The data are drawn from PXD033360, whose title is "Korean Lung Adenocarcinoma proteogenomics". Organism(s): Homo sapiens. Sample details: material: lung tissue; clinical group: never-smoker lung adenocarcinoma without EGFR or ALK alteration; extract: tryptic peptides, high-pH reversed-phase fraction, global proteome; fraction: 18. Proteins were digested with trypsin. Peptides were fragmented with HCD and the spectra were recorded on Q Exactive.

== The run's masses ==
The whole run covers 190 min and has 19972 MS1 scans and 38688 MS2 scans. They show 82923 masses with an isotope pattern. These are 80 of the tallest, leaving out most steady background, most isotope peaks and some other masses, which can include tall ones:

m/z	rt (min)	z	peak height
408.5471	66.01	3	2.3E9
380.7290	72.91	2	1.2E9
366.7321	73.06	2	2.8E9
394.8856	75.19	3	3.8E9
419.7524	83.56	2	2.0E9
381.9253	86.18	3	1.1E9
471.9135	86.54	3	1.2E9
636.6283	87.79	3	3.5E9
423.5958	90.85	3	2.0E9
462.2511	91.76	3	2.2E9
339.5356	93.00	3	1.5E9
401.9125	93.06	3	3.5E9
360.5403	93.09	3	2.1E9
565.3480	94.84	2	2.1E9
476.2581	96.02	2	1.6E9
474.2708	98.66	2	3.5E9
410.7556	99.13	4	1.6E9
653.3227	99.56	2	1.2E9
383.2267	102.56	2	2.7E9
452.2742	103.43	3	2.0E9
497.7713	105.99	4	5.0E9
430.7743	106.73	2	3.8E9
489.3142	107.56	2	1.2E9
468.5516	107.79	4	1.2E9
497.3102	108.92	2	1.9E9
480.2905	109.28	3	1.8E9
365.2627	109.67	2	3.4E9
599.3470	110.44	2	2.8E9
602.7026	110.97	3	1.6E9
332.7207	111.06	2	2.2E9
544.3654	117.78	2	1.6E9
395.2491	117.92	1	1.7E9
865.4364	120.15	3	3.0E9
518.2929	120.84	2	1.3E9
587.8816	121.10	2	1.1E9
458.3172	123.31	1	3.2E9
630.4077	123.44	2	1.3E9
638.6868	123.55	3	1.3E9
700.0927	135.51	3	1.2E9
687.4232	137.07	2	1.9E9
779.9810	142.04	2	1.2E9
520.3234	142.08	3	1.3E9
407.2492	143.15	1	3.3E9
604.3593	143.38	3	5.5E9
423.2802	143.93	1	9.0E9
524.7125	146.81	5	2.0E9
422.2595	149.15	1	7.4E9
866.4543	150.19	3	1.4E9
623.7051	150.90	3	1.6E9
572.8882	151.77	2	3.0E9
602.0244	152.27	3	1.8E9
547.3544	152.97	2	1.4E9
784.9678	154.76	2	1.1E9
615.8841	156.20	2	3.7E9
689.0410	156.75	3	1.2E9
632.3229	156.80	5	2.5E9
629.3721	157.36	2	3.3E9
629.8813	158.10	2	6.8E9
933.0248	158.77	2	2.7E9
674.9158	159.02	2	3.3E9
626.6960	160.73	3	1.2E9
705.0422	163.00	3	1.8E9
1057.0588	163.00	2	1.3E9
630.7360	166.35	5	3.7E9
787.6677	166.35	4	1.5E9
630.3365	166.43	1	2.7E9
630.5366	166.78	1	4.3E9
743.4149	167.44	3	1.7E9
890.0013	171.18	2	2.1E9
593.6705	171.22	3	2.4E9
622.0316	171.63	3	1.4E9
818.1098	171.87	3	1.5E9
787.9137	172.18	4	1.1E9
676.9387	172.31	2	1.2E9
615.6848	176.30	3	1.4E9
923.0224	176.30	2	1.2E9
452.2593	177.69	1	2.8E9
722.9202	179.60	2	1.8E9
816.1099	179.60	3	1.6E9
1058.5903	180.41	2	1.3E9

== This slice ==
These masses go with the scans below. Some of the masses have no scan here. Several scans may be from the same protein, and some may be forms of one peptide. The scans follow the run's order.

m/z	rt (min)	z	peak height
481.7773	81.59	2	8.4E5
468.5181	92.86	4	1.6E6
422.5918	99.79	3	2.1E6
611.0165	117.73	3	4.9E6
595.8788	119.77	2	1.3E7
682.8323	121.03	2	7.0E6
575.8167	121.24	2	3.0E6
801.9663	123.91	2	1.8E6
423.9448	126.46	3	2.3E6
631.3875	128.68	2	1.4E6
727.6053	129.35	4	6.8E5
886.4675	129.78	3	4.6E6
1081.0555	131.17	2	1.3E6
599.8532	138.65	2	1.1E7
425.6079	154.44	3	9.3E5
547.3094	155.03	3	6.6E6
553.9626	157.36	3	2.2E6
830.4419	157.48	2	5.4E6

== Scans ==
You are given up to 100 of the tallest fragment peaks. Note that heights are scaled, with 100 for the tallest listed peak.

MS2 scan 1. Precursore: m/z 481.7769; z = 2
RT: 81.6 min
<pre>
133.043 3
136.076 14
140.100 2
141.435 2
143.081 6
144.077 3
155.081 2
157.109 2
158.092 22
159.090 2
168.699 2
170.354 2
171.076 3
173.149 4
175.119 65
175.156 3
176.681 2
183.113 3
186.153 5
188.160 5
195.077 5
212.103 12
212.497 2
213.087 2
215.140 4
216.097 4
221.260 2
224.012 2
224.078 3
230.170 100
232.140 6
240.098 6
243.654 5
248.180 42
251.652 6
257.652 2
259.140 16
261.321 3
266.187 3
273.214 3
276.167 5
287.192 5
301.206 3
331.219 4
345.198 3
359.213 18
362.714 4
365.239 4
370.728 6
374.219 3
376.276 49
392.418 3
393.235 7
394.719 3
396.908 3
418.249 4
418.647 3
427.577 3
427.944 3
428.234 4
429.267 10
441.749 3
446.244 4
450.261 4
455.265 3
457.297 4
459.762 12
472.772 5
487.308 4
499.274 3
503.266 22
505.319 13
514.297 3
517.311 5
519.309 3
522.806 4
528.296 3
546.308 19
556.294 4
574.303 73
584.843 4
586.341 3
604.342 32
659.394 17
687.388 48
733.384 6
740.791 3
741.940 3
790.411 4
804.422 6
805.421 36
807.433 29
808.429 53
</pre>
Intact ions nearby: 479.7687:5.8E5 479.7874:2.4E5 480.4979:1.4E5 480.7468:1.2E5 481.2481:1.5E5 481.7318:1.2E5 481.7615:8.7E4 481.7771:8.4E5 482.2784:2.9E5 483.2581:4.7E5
Identified fragments:
y1-H2O: 157.109
y1-NH3: 158.092
y1: 175.119
internal SGA: 216.097
tag ion: 230.170
y2-NH3: 259.140
y2: 276.167
a1: 331.219
b1: 359.213
a2: 418.249
b2-H2O: 428.234
b2: 446.244
p-H2O^2+: 472.772
b3: 503.266
y5: 517.311
a4: 546.308
b4-H2O: 556.294
b4: 574.303
y6: 604.342
a5: 659.394
b5: 687.388
Proposed peptide: (tmt)-ESGALTR, 0.75

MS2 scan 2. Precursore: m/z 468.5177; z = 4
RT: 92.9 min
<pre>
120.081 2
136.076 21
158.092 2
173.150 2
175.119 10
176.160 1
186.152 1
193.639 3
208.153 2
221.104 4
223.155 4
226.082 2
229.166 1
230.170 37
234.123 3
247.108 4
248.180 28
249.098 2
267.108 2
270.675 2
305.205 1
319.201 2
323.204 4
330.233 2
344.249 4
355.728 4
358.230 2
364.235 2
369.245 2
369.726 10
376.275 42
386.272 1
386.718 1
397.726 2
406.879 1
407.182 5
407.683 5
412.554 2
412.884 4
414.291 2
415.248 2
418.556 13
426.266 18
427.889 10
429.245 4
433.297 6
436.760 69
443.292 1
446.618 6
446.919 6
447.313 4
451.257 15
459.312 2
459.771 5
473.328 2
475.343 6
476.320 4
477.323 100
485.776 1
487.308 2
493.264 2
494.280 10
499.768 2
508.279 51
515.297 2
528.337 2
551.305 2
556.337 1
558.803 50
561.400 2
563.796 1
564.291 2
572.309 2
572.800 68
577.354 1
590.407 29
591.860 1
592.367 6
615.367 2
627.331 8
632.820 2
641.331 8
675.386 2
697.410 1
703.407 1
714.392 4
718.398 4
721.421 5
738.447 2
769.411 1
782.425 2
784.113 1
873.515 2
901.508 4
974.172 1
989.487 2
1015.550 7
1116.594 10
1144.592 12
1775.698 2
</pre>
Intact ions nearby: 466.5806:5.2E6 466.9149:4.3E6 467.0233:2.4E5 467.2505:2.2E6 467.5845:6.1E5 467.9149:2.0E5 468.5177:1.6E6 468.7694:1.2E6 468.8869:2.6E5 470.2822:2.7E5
Identified fragments:
immonium Y: 136.076
b1^2+: 193.639
tag ion: 230.170
internal EH-H2O: 249.098
internal EH: 267.108
b3^2+: 270.675
b4^2+: 319.201
y4^2+: 364.235
b5^2+: 369.726
y1: 376.275
b1: 386.272
b2-NH3: 426.266
b9^3+: 427.889
b2: 443.292
b6^2+: 451.257
y2-H2O: 459.312
y2: 477.323
y6^2+: 485.776
b7-NH3^2+: 499.768
b7^2+: 508.279
y7-NH3^2+: 558.803
b8-H2O^2+: 563.796
b8-NH3^2+: 564.291
b8^2+: 572.800
y3: 590.407
b9-NH3^2+: 632.820
b9^2+: 641.331
b5-NH3: 721.421
b5: 738.447
a6: 873.515
b6: 901.508
b7: 1015.550
y7-NH3: 1116.594
b8: 1144.592
Proposed peptide: (tmt)-RGPPTYNEHITK(tmt), 0.99

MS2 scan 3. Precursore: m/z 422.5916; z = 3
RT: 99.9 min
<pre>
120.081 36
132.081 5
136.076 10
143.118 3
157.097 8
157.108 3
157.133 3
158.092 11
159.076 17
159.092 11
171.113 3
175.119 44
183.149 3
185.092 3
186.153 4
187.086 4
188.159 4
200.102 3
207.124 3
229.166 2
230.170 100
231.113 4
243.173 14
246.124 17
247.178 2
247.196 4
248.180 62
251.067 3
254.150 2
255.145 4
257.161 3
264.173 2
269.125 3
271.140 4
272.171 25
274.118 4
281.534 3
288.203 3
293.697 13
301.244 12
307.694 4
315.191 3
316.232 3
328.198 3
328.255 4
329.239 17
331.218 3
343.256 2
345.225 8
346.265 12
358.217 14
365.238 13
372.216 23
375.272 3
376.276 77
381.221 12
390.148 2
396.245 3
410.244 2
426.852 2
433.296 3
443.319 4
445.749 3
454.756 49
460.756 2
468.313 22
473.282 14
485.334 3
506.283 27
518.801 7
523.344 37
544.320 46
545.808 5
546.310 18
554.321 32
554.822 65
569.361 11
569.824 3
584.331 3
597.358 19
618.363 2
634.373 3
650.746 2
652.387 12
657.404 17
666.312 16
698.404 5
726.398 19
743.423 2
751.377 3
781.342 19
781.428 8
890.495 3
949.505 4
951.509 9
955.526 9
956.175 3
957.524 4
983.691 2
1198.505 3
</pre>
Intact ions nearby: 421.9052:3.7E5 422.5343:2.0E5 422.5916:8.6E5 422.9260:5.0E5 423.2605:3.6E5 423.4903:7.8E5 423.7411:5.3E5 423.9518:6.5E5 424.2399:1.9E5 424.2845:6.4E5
Identified fragments:
immonium F: 120.081
tag ion: 230.170
b1: 343.256
y1: 376.276
b3: 485.334
y2: 523.344
y3-H2O: 634.373
y3: 652.387
b5: 743.423
y4: 781.428
b6: 890.495
Proposed peptide: (tmt)-LAAEEFK(tmt), 0.55; (tmt)-IAAEEFK(tmt), 0.35
I/L variants: identical fragment masses.

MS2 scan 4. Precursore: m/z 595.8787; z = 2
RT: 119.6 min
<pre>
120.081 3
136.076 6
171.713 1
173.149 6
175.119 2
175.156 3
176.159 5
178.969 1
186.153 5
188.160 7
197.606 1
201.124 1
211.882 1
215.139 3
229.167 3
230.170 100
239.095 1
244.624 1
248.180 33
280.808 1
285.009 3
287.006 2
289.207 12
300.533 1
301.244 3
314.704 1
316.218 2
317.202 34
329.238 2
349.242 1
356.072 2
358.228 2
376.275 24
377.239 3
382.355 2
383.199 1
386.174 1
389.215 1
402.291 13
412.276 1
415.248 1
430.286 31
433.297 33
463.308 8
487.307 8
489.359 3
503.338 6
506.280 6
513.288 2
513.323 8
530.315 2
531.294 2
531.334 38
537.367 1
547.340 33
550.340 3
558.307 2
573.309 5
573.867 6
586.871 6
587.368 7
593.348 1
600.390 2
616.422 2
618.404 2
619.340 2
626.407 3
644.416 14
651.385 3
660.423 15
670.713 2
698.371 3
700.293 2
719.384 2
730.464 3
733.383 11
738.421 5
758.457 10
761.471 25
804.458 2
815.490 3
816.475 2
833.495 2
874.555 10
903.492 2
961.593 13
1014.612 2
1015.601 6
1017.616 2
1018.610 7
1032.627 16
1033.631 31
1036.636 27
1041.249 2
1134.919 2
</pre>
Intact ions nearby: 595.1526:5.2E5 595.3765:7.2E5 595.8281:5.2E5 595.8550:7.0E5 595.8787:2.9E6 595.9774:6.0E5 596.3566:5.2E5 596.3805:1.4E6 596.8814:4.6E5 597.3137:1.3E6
Identified fragments:
internal LT: 215.139
tag ion: 230.170
a1: 289.207
b1: 317.202
y1: 376.275
a2: 402.291
b2-H2O: 412.276
b2: 430.286
y2: 433.297
a3: 503.338
b3-H2O: 513.323
y3-NH3: 530.315
b3: 531.334
y3: 547.340
p-H2O^2+: 586.871
p-NH3^2+: 587.368
a4: 616.422
b4-H2O: 626.407
b4: 644.416
y4: 660.423
a5: 730.464
b5: 758.457
y5: 761.471
y6: 874.555
Proposed peptide: (tmt)-SLTINGK(tmt), 0.99

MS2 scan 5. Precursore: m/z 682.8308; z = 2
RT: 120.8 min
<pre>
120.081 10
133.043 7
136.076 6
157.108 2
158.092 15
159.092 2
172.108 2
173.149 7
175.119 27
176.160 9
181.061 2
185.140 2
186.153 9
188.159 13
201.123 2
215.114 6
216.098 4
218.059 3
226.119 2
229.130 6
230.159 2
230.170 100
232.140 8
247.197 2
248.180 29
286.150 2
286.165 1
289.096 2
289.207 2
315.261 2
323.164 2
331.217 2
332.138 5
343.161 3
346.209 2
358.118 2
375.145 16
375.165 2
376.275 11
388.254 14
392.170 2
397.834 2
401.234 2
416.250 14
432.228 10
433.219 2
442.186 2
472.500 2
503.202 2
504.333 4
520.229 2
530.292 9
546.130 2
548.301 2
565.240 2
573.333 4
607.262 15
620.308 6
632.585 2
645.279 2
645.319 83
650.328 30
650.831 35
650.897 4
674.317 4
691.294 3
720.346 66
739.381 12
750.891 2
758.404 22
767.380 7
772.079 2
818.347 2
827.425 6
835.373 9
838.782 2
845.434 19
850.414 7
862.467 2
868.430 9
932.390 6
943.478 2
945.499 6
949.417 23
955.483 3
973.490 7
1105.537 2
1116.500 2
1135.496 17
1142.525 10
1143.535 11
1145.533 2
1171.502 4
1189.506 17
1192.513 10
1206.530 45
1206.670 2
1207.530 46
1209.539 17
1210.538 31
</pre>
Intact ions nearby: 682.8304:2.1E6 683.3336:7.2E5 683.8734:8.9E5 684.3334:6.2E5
Identified fragments:
immonium C(cam): 133.043
y1-H2O: 157.108
y1-NH3: 158.092
immonium W: 159.092
y1: 175.119
y2-NH3: 215.114
tag ion: 230.170
y2: 232.140
internal NDI: 343.161
y3-NH3: 375.145
a1: 388.254
y3: 392.170
b1: 416.250
y4-NH3: 503.202
y4: 520.229
b2: 530.292
y5: 607.262
b3: 645.319
p-NH3^2+: 674.317
y6: 720.346
b4: 758.404
y7-NH3: 818.347
b5-H2O: 827.425
y7: 835.373
b5: 845.434
y8-NH3: 932.390
a6: 945.499
y8: 949.417
b6-H2O: 955.483
b6: 973.490
b7-NH3: 1116.500
Proposed peptide: (tmt)-WNDISQC(cam)GR, 0.99

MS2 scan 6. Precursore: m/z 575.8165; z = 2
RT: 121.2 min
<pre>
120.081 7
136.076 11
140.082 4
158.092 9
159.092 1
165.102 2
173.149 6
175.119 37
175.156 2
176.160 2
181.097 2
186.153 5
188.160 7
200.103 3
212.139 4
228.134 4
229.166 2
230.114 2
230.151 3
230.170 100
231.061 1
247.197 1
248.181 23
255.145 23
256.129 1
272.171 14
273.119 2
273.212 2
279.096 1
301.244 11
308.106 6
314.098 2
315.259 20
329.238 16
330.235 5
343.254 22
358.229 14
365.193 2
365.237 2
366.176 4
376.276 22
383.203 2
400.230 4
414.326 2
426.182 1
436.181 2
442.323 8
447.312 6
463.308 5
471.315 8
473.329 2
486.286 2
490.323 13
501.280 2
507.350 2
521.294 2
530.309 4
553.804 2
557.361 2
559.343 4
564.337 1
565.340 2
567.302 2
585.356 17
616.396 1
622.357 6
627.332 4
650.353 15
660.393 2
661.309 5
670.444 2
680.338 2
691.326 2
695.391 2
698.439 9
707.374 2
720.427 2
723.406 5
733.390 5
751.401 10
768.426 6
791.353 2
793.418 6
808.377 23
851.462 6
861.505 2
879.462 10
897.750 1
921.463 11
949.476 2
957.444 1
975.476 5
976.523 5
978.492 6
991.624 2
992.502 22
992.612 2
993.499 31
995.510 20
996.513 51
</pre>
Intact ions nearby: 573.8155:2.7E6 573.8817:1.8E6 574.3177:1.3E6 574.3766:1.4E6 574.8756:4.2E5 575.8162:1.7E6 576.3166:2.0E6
Identified fragments:
immonium F: 120.081
y1-NH3: 158.092
y1: 175.119
tag ion: 230.170
y2-NH3: 255.145
y2: 272.171
a1: 315.259
b1: 343.254
y3-NH3: 383.203
y3: 400.230
b2: 490.323
y4: 501.280
p-NH3^2+: 567.302
a3: 622.357
b3: 650.353
y5: 661.309
a4: 723.406
b4-H2O: 733.390
b4: 751.401
y6-NH3: 791.353
y6: 808.377
a5: 851.462
b5: 879.462
Proposed peptide: (tmt)-IFC(cam)TQPR, 0.99

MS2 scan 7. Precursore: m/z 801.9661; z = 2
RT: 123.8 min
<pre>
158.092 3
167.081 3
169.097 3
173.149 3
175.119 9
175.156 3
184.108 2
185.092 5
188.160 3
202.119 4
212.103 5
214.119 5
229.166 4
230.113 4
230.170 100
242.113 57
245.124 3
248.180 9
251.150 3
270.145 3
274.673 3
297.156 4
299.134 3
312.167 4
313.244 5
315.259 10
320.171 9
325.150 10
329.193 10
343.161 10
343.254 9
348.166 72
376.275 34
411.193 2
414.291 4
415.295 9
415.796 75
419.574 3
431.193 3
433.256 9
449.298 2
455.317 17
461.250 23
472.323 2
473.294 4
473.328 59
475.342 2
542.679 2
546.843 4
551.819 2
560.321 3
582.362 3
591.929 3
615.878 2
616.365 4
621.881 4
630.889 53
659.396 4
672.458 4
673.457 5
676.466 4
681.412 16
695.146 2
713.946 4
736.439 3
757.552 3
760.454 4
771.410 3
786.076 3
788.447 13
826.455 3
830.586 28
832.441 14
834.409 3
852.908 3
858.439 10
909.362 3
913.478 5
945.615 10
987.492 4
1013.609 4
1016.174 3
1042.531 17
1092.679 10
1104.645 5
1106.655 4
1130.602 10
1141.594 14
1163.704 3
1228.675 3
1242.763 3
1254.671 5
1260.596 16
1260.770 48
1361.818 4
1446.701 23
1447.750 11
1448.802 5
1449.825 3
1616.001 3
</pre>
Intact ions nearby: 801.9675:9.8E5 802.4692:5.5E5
Identified fragments:
a2: 214.119
tag ion: 230.170
b2: 242.113
internal TPA: 270.145
b3-H2O: 325.150
b3: 343.161
y1: 376.275
internal PAFD: 431.193
y2-H2O: 455.317
y2: 473.328
y5^2+: 546.843
y6^2+: 582.362
y7-H2O^2+: 621.881
y7^2+: 630.889
y8^2+: 681.412
y9-H2O^2+: 736.439
internal PAFDK(tmt): 788.447
y3: 830.586
y4: 945.615
y5: 1092.679
b8: 1130.602
y7-H2O: 1242.763
y7: 1260.770
y8: 1361.818
Proposed peptide: (ac)-AQTPAFDK(tmt)PK(tmt), 0.99

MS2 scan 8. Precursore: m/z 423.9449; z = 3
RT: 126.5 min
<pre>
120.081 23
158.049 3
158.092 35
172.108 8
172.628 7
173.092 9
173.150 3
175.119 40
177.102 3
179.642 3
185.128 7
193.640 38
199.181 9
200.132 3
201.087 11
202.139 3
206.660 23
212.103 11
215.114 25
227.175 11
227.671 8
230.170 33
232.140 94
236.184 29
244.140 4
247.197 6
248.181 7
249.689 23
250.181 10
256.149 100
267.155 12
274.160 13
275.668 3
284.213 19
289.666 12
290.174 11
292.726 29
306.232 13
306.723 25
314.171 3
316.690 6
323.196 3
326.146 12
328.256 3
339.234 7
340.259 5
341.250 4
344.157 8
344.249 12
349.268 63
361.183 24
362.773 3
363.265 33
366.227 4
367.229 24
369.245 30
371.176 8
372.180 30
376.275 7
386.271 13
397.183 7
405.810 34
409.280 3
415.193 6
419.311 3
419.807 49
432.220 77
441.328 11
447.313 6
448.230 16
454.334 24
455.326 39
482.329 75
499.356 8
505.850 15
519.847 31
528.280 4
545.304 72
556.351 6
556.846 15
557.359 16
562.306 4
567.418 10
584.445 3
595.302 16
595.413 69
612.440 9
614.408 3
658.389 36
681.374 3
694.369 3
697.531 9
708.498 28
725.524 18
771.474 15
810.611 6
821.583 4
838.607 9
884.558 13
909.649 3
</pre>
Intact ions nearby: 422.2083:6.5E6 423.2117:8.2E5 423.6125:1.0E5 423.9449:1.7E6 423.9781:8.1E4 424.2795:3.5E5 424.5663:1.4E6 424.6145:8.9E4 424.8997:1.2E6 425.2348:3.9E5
Identified fragments:
y1-NH3: 158.092
internal AE-CO: 173.092
y1: 175.119
internal LA: 185.128
b1^2+: 193.640
internal II-CO: 199.181
internal AE: 201.087
y2-NH3: 215.114
internal II: 227.175
tag ion: 230.170
y2: 232.140
b2^2+: 250.181
b3^2+: 306.723
internal LAE: 314.171
internal IIL: 340.259
y3-NH3: 344.157
y3: 361.183
b4^2+: 363.265
b1: 386.271
y4-NH3: 415.193
b5^2+: 419.807
y4: 432.220
b6^2+: 455.326
b2-NH3: 482.329
b2: 499.356
b7^2+: 519.847
y5-NH3: 528.280
y5: 545.304
a3: 584.445
b3-NH3: 595.413
b3: 612.440
y6: 658.389
a4: 697.531
b4-NH3: 708.498
b4: 725.524
y7: 771.474
a5: 810.611
b5-NH3: 821.583
b5: 838.607
y8: 884.558
b6: 909.649
Proposed peptide: (tmt)-RIILLAEGR, 0.99

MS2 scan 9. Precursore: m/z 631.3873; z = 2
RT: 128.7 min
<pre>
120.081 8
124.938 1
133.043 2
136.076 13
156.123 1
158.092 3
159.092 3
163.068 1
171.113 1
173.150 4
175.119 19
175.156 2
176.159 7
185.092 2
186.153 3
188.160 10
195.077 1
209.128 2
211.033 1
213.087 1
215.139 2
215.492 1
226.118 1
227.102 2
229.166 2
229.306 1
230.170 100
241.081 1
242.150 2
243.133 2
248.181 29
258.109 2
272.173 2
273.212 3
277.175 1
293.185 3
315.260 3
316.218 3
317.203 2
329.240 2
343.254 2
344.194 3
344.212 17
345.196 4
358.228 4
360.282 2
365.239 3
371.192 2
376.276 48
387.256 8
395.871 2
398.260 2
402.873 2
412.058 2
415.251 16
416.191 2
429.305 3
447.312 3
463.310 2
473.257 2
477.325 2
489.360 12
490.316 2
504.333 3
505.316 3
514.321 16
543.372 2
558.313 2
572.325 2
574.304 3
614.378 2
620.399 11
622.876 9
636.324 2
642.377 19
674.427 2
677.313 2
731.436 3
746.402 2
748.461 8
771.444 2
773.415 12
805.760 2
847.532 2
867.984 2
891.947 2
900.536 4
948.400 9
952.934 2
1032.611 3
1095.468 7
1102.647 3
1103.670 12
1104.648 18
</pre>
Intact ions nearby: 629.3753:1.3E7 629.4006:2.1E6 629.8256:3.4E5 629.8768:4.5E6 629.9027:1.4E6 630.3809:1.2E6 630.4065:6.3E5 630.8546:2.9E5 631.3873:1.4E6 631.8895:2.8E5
Identified fragments:
tag ion: 230.170
a1: 316.218
b1: 344.212
y1: 376.276
a2: 387.256
b2: 415.251
y2: 489.360
b3: 514.321
a4: 614.378
y3: 620.399
p-NH3^2+: 622.876
b4: 642.377
y4-NH3: 731.436
y4: 748.461
b5: 773.415
y5: 847.532
Proposed peptide: (tmt)-NAVQMLK(tmt), 0.99

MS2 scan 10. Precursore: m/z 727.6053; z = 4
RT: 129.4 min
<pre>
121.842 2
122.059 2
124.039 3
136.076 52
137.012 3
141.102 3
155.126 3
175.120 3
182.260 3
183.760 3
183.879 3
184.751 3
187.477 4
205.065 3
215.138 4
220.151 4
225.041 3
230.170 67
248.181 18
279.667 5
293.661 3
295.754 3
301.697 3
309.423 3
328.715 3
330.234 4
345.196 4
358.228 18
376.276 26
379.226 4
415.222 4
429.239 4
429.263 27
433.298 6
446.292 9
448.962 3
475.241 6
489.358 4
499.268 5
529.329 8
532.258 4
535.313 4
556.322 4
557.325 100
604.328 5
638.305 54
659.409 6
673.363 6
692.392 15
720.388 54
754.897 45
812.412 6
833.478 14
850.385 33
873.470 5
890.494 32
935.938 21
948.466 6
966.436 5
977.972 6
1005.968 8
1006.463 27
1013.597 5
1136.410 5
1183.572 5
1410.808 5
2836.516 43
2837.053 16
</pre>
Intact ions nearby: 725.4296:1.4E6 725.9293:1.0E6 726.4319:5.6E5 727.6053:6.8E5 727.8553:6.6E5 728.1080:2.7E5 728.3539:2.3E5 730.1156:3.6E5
Identified fragments:
immonium Y: 136.076
internal GM(ox): 205.065
tag ion: 230.170
a1: 330.234
b1: 358.228
b2: 429.263
a3: 529.329
b3: 557.325
y7^2+: 604.328
y4: 638.305
internal GPFK(tmt): 659.409
a4: 692.392
b4: 720.388
y10^2+: 754.897
y11^2+: 812.412
b5: 833.478
y6: 850.385
b6-NH3: 873.470
b6: 890.494
y13^2+: 935.938
Proposed peptide: (tmt)-QAQYLGM(ox)SC(cam)DGPFK(tmt)PDHYRY, 0.99

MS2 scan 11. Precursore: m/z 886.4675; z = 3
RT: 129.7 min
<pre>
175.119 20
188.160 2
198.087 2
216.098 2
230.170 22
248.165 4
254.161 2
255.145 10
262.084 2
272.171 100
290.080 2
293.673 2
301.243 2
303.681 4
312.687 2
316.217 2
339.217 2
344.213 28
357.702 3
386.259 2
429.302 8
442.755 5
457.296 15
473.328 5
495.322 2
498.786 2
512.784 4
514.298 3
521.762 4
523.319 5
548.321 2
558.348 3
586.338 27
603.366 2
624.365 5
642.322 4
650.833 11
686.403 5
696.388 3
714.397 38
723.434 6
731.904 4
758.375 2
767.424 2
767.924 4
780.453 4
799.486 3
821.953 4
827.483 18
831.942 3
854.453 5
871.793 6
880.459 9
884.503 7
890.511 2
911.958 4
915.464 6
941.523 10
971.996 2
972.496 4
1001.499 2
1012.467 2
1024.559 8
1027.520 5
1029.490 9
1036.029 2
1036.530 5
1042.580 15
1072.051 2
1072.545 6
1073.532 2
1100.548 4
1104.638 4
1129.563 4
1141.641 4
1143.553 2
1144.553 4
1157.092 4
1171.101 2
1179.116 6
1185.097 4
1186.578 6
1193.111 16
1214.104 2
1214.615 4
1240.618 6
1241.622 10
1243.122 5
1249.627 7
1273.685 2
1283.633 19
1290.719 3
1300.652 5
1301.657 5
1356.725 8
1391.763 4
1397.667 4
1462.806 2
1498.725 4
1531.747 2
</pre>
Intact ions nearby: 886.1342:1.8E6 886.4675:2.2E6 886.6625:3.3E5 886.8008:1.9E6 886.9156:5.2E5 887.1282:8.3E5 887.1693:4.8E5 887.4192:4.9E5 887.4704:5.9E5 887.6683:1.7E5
Identified fragments:
y1: 175.119
internal TN-H2O: 198.087
internal TN: 216.098
tag ion: 230.170
y2-H2O: 254.161
y2-NH3: 255.145
y2: 272.171
a1: 316.217
b1: 344.213
a2: 429.302
b2: 457.296
y4: 514.298
a3: 558.348
b3: 586.338
y13-NH3^2+: 642.322
y13^2+: 650.833
a4: 686.403
b4-H2O: 696.388
b4: 714.397
y15^2+: 758.375
a5: 799.486
b5: 827.483
p-NH3^3+: 880.459
b6: 884.503
y19^2+: 915.464
b7: 941.523
y20^2+: 971.996
y20^2+ 13C: 972.496
b8-H2O: 1024.559
y21-NH3^2+: 1027.520
y21^2+: 1036.029
y21^2+ 13C: 1036.530
b8: 1042.580
b20^2+: 1072.051
y10-NH3: 1072.545
y22^2+: 1100.548
y11-NH3: 1129.563
b9: 1141.641
y23^2+: 1157.092
y12-NH3: 1186.578
b22^2+: 1193.111
y13-NH3: 1283.633
y13: 1300.652
y13 13C: 1301.657
b11: 1356.725
y14-NH3: 1397.667
y15-NH3: 1498.725
Proposed peptide: (tmt)-NLEQLGGTVTNPGGSGTSSRLEPR with an M+1 precursor, 0.99

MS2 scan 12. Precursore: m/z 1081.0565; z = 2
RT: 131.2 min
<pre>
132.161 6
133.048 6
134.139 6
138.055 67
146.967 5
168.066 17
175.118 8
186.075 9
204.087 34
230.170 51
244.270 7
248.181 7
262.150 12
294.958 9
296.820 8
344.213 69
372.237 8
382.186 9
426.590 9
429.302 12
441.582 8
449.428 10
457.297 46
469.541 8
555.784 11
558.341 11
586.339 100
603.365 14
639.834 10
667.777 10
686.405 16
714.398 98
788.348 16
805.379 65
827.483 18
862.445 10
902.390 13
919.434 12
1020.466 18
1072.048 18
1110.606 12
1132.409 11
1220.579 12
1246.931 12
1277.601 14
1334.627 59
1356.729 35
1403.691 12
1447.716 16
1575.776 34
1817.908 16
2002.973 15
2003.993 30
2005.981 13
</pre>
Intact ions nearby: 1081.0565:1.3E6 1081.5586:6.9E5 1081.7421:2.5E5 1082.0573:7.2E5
Identified fragments:
y1: 175.118
tag ion: 230.170
y2: 262.150
b1: 344.213
a2: 429.302
b2: 457.297
a3: 558.341
b3: 586.339
a4: 686.405
b4: 714.398
y9-NH3: 788.348
y9: 805.379
b5: 827.483
y10-NH3: 902.390
y11: 1020.466
p-H2O^2+: 1072.048
y13: 1220.579
y14: 1277.601
y15: 1334.627
b11: 1356.729
y16: 1447.716
y17: 1575.776
y19: 1817.908
Proposed peptide: (tmt)-NLEQLGGTVTNPGGSGTSSR, 0.99

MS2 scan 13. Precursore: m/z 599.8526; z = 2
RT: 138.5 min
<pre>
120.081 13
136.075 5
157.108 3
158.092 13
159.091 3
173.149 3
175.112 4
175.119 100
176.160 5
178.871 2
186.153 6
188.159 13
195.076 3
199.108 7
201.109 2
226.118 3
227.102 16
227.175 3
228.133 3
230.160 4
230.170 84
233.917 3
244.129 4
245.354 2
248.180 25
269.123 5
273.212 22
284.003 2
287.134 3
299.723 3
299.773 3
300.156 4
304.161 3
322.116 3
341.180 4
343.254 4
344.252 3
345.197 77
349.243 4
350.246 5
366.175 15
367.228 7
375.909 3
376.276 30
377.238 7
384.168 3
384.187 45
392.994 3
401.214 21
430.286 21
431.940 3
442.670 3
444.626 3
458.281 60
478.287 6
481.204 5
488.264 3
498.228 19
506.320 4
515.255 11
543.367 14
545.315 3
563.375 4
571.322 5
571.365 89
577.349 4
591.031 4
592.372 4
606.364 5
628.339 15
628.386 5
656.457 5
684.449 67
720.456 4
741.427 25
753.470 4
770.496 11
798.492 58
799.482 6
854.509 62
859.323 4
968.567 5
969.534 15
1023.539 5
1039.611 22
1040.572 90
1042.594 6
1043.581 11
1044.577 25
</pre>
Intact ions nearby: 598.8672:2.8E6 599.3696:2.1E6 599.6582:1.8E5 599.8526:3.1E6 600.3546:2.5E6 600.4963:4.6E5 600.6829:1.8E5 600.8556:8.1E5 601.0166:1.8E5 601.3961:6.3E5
Identified fragments:
y1-H2O: 157.108
y1-NH3: 158.092
y1: 175.119
internal PE-CO: 199.108
internal PE: 227.102
internal LL: 227.175
internal LN: 228.133
tag ion: 230.170
y2-NH3: 287.134
y2: 304.161
b1: 345.197
y3-NH3: 384.187
y3: 401.214
a2: 430.286
b2: 458.281
y4-NH3: 498.228
y4: 515.255
a3: 543.367
b3: 571.365
y5: 628.339
a4: 656.457
b4: 684.449
y6: 741.427
a5: 770.496
b5: 798.492
y7: 854.509
Proposed peptide: (tmt)-DLLLNPER, 0.99

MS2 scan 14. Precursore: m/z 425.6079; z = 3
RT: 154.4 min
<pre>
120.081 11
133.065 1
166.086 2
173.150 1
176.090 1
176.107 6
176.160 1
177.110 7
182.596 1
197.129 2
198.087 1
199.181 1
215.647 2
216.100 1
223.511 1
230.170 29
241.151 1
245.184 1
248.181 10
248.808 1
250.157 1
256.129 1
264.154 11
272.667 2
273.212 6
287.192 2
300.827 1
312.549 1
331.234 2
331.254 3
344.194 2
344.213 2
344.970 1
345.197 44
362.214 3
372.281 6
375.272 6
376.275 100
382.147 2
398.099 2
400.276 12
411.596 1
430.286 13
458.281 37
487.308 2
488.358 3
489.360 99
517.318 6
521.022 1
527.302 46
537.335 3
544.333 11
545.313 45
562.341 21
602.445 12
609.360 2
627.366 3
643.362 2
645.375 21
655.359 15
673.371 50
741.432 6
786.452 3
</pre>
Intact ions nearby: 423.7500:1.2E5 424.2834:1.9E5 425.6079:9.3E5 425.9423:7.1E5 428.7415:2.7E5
Identified fragments:
tag ion: 230.170
y2^2+: 245.184
b1: 345.197
y1: 376.275
a2: 430.286
b2: 458.281
y2: 489.360
a3: 517.318
b3-H2O: 527.302
b3: 545.313
y3: 602.445
a4: 645.375
b4-H2O: 655.359
b4: 673.371
b5: 786.452
Proposed peptide: (tmt)-DLSQILK(tmt), 0.95

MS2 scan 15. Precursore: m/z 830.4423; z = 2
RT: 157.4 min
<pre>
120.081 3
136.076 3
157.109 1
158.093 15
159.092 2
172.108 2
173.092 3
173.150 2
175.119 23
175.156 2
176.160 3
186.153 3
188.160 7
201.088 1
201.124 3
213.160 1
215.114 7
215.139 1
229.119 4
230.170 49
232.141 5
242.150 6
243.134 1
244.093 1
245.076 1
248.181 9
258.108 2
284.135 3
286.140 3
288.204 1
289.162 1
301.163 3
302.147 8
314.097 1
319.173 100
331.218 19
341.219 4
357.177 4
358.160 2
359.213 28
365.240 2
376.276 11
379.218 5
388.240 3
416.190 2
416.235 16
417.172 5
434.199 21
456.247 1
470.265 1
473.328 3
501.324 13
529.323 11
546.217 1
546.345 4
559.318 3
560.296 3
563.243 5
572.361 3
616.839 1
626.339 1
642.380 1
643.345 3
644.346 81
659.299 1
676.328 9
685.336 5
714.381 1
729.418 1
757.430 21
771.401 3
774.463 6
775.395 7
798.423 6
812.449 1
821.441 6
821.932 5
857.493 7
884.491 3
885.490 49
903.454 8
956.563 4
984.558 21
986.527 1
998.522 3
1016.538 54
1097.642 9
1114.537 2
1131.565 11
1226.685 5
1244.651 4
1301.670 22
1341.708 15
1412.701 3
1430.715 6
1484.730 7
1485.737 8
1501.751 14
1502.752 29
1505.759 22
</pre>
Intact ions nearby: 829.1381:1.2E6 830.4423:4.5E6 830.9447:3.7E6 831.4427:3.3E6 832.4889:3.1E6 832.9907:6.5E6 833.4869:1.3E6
Identified fragments:
y1-H2O: 157.109
y1-NH3: 158.093
y1: 175.119
internal LD-CO: 201.124
internal VL: 213.160
y2-NH3: 215.114
internal LE-CO: 215.139
internal LD: 229.119
tag ion: 230.170
y2: 232.141
internal LQ: 242.150
internal LE: 243.134
internal ED: 245.076
internal GLD: 286.140
y3-H2O: 301.163
y3-NH3: 302.147
y3: 319.173
a1: 331.218
internal LQV: 341.219
internal DLQ: 357.177
internal LED: 358.160
b1: 359.213
a2: 388.240
y4-H2O: 416.190
b2: 416.235
y4-NH3: 417.172
y4: 434.199
internal DLQV: 456.247
internal LDLQ: 470.265
a3: 501.324
b3: 529.323
y5-NH3: 546.217
y5: 563.243
b4-H2O: 626.339
b4: 644.346
y6-NH3: 659.299
y6: 676.328
b5: 757.430
y7: 775.395
p-H2O^2+: 821.441
p-NH3^2+: 821.932
a6: 857.493
b6: 885.490
y8: 903.454
a7: 956.563
b7: 984.558
y9-H2O: 998.522
y9: 1016.538
b8: 1097.642
y10-NH3: 1114.537
y10: 1131.565
b9: 1226.685
y11: 1244.651
y12: 1301.670
b10: 1341.708
Proposed peptide: (tmt)-EGLDLQVLEDSGR, 0.99

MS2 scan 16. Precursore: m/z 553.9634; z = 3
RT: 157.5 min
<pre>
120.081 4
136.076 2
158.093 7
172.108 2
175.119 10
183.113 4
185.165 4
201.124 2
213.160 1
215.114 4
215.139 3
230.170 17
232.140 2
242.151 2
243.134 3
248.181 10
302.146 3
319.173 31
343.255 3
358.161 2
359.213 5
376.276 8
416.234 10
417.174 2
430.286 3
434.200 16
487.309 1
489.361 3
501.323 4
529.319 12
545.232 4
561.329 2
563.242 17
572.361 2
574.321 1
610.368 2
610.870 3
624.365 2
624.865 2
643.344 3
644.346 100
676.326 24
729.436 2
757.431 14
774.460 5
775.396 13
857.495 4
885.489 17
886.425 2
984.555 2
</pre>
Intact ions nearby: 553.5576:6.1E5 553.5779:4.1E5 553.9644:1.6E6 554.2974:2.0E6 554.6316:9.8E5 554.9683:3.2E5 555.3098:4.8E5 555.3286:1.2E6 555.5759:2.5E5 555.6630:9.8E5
The same neutral mass as scan 15, in a different charge state and at about the same time. Shared peaks include that scan's b7, y1, y2, y3, y4, y5, y6 and y7.
Identified fragments:
y1-NH3: 158.093
y1: 175.119
internal VL-CO: 185.165
internal VL: 213.160
y2-NH3: 215.114
internal LE-CO: 215.139
tag ion: 230.170
y2: 232.140
internal LQ: 242.151
internal LE: 243.134
y3-NH3: 302.146
y3: 319.173
internal LED: 358.161
b1: 359.213
b2: 416.234
y4-NH3: 417.174
y4: 434.200
a3: 501.323
b3: 529.319
y5-H2O: 545.232
y5: 563.242
b4: 644.346
y6: 676.326
a5: 729.436
b5: 757.431
y7: 775.396
a6: 857.495
b6: 885.489
y8-NH3: 886.425
b7: 984.555
Proposed peptide: (tmt)-EGLDLQVLEDSGR, 0.99

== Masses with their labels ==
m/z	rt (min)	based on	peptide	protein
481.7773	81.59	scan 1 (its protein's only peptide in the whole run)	(tmt)-ESGALTR (uncertain)	E4F1, if the peptide is right (rests on one peptide)
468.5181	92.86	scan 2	(tmt)-RGPPTYNEHITK(tmt)	CIT
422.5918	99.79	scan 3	(tmt)-LAAEEFK(tmt) (I or L uncertain)	CIT (or a close relative)
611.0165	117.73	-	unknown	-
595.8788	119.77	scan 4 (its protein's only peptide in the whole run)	(tmt)-SLTINGK(tmt)	DNAJB6 (rests on one peptide)
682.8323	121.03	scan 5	(tmt)-WNDISQC(cam)GR	ERO1A
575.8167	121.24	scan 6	(tmt)-IFC(cam)TQPR	YTHDC2
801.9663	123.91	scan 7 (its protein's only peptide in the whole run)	(ac)-AQTPAFDK(tmt)PK(tmt)	ADA (rests on one peptide)
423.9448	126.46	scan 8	(tmt)-RIILLAEGR	AHCY
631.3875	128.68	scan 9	(tmt)-NAVQMLK(tmt)	YTHDC2
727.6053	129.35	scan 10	(tmt)-QAQYLGM(ox)SC(cam)DGPFK(tmt)PDHYRY	AHCY
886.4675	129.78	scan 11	(tmt)-NLEQLGGTVTNPGGSGTSSRLEPR with an M+1 precursor	STXBP2
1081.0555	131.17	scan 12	(tmt)-NLEQLGGTVTNPGGSGTSSR	STXBP2
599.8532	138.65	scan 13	(tmt)-DLLLNPER	ERO1A (or a close relative)
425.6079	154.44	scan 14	(tmt)-DLSQILK(tmt)	STXBP2 (or a close relative)
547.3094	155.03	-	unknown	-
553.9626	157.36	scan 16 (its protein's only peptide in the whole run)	(tmt)-EGLDLQVLEDSGR	CLSTN1 (rests on one peptide)
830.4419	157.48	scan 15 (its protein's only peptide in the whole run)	(tmt)-EGLDLQVLEDSGR	CLSTN1 (rests on one peptide)

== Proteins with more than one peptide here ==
- Scans 2 and 3: 2 peptides of Citron Rho-interacting kinase (CIT, O14578). These scans cover residues 594-600 and 1924-1935 of its 2027 residues. 1 of the peptides could also come from a close relative.
- Scans 5 and 13: 2 peptides of ERO1-like protein alpha (ERO1A, Q96HE7). These scans cover residues 88-96 and 180-187 of its 468 residues. 1 of the peptides could also come from a close relative.
- Scans 6 and 9: 2 peptides of 3'-5' RNA helicase YTHDC2 (YTHDC2, Q9H6S0). These scans cover residues 243-249 and 808-814 of its 1430 residues.
- Scans 8 and 10: 2 peptides of Adenosylhomocysteinase (AHCY, P23526). These scans cover residues 335-343 and 413-432 of its 432 residues.
- Scans 11, 12 and 14: 3 peptides of Syntaxin-binding protein 2 (STXBP2, Q15833). These scans cover residues 325-331 and 440-463 of its 593 residues. 1 of the peptides could also come from a close relative.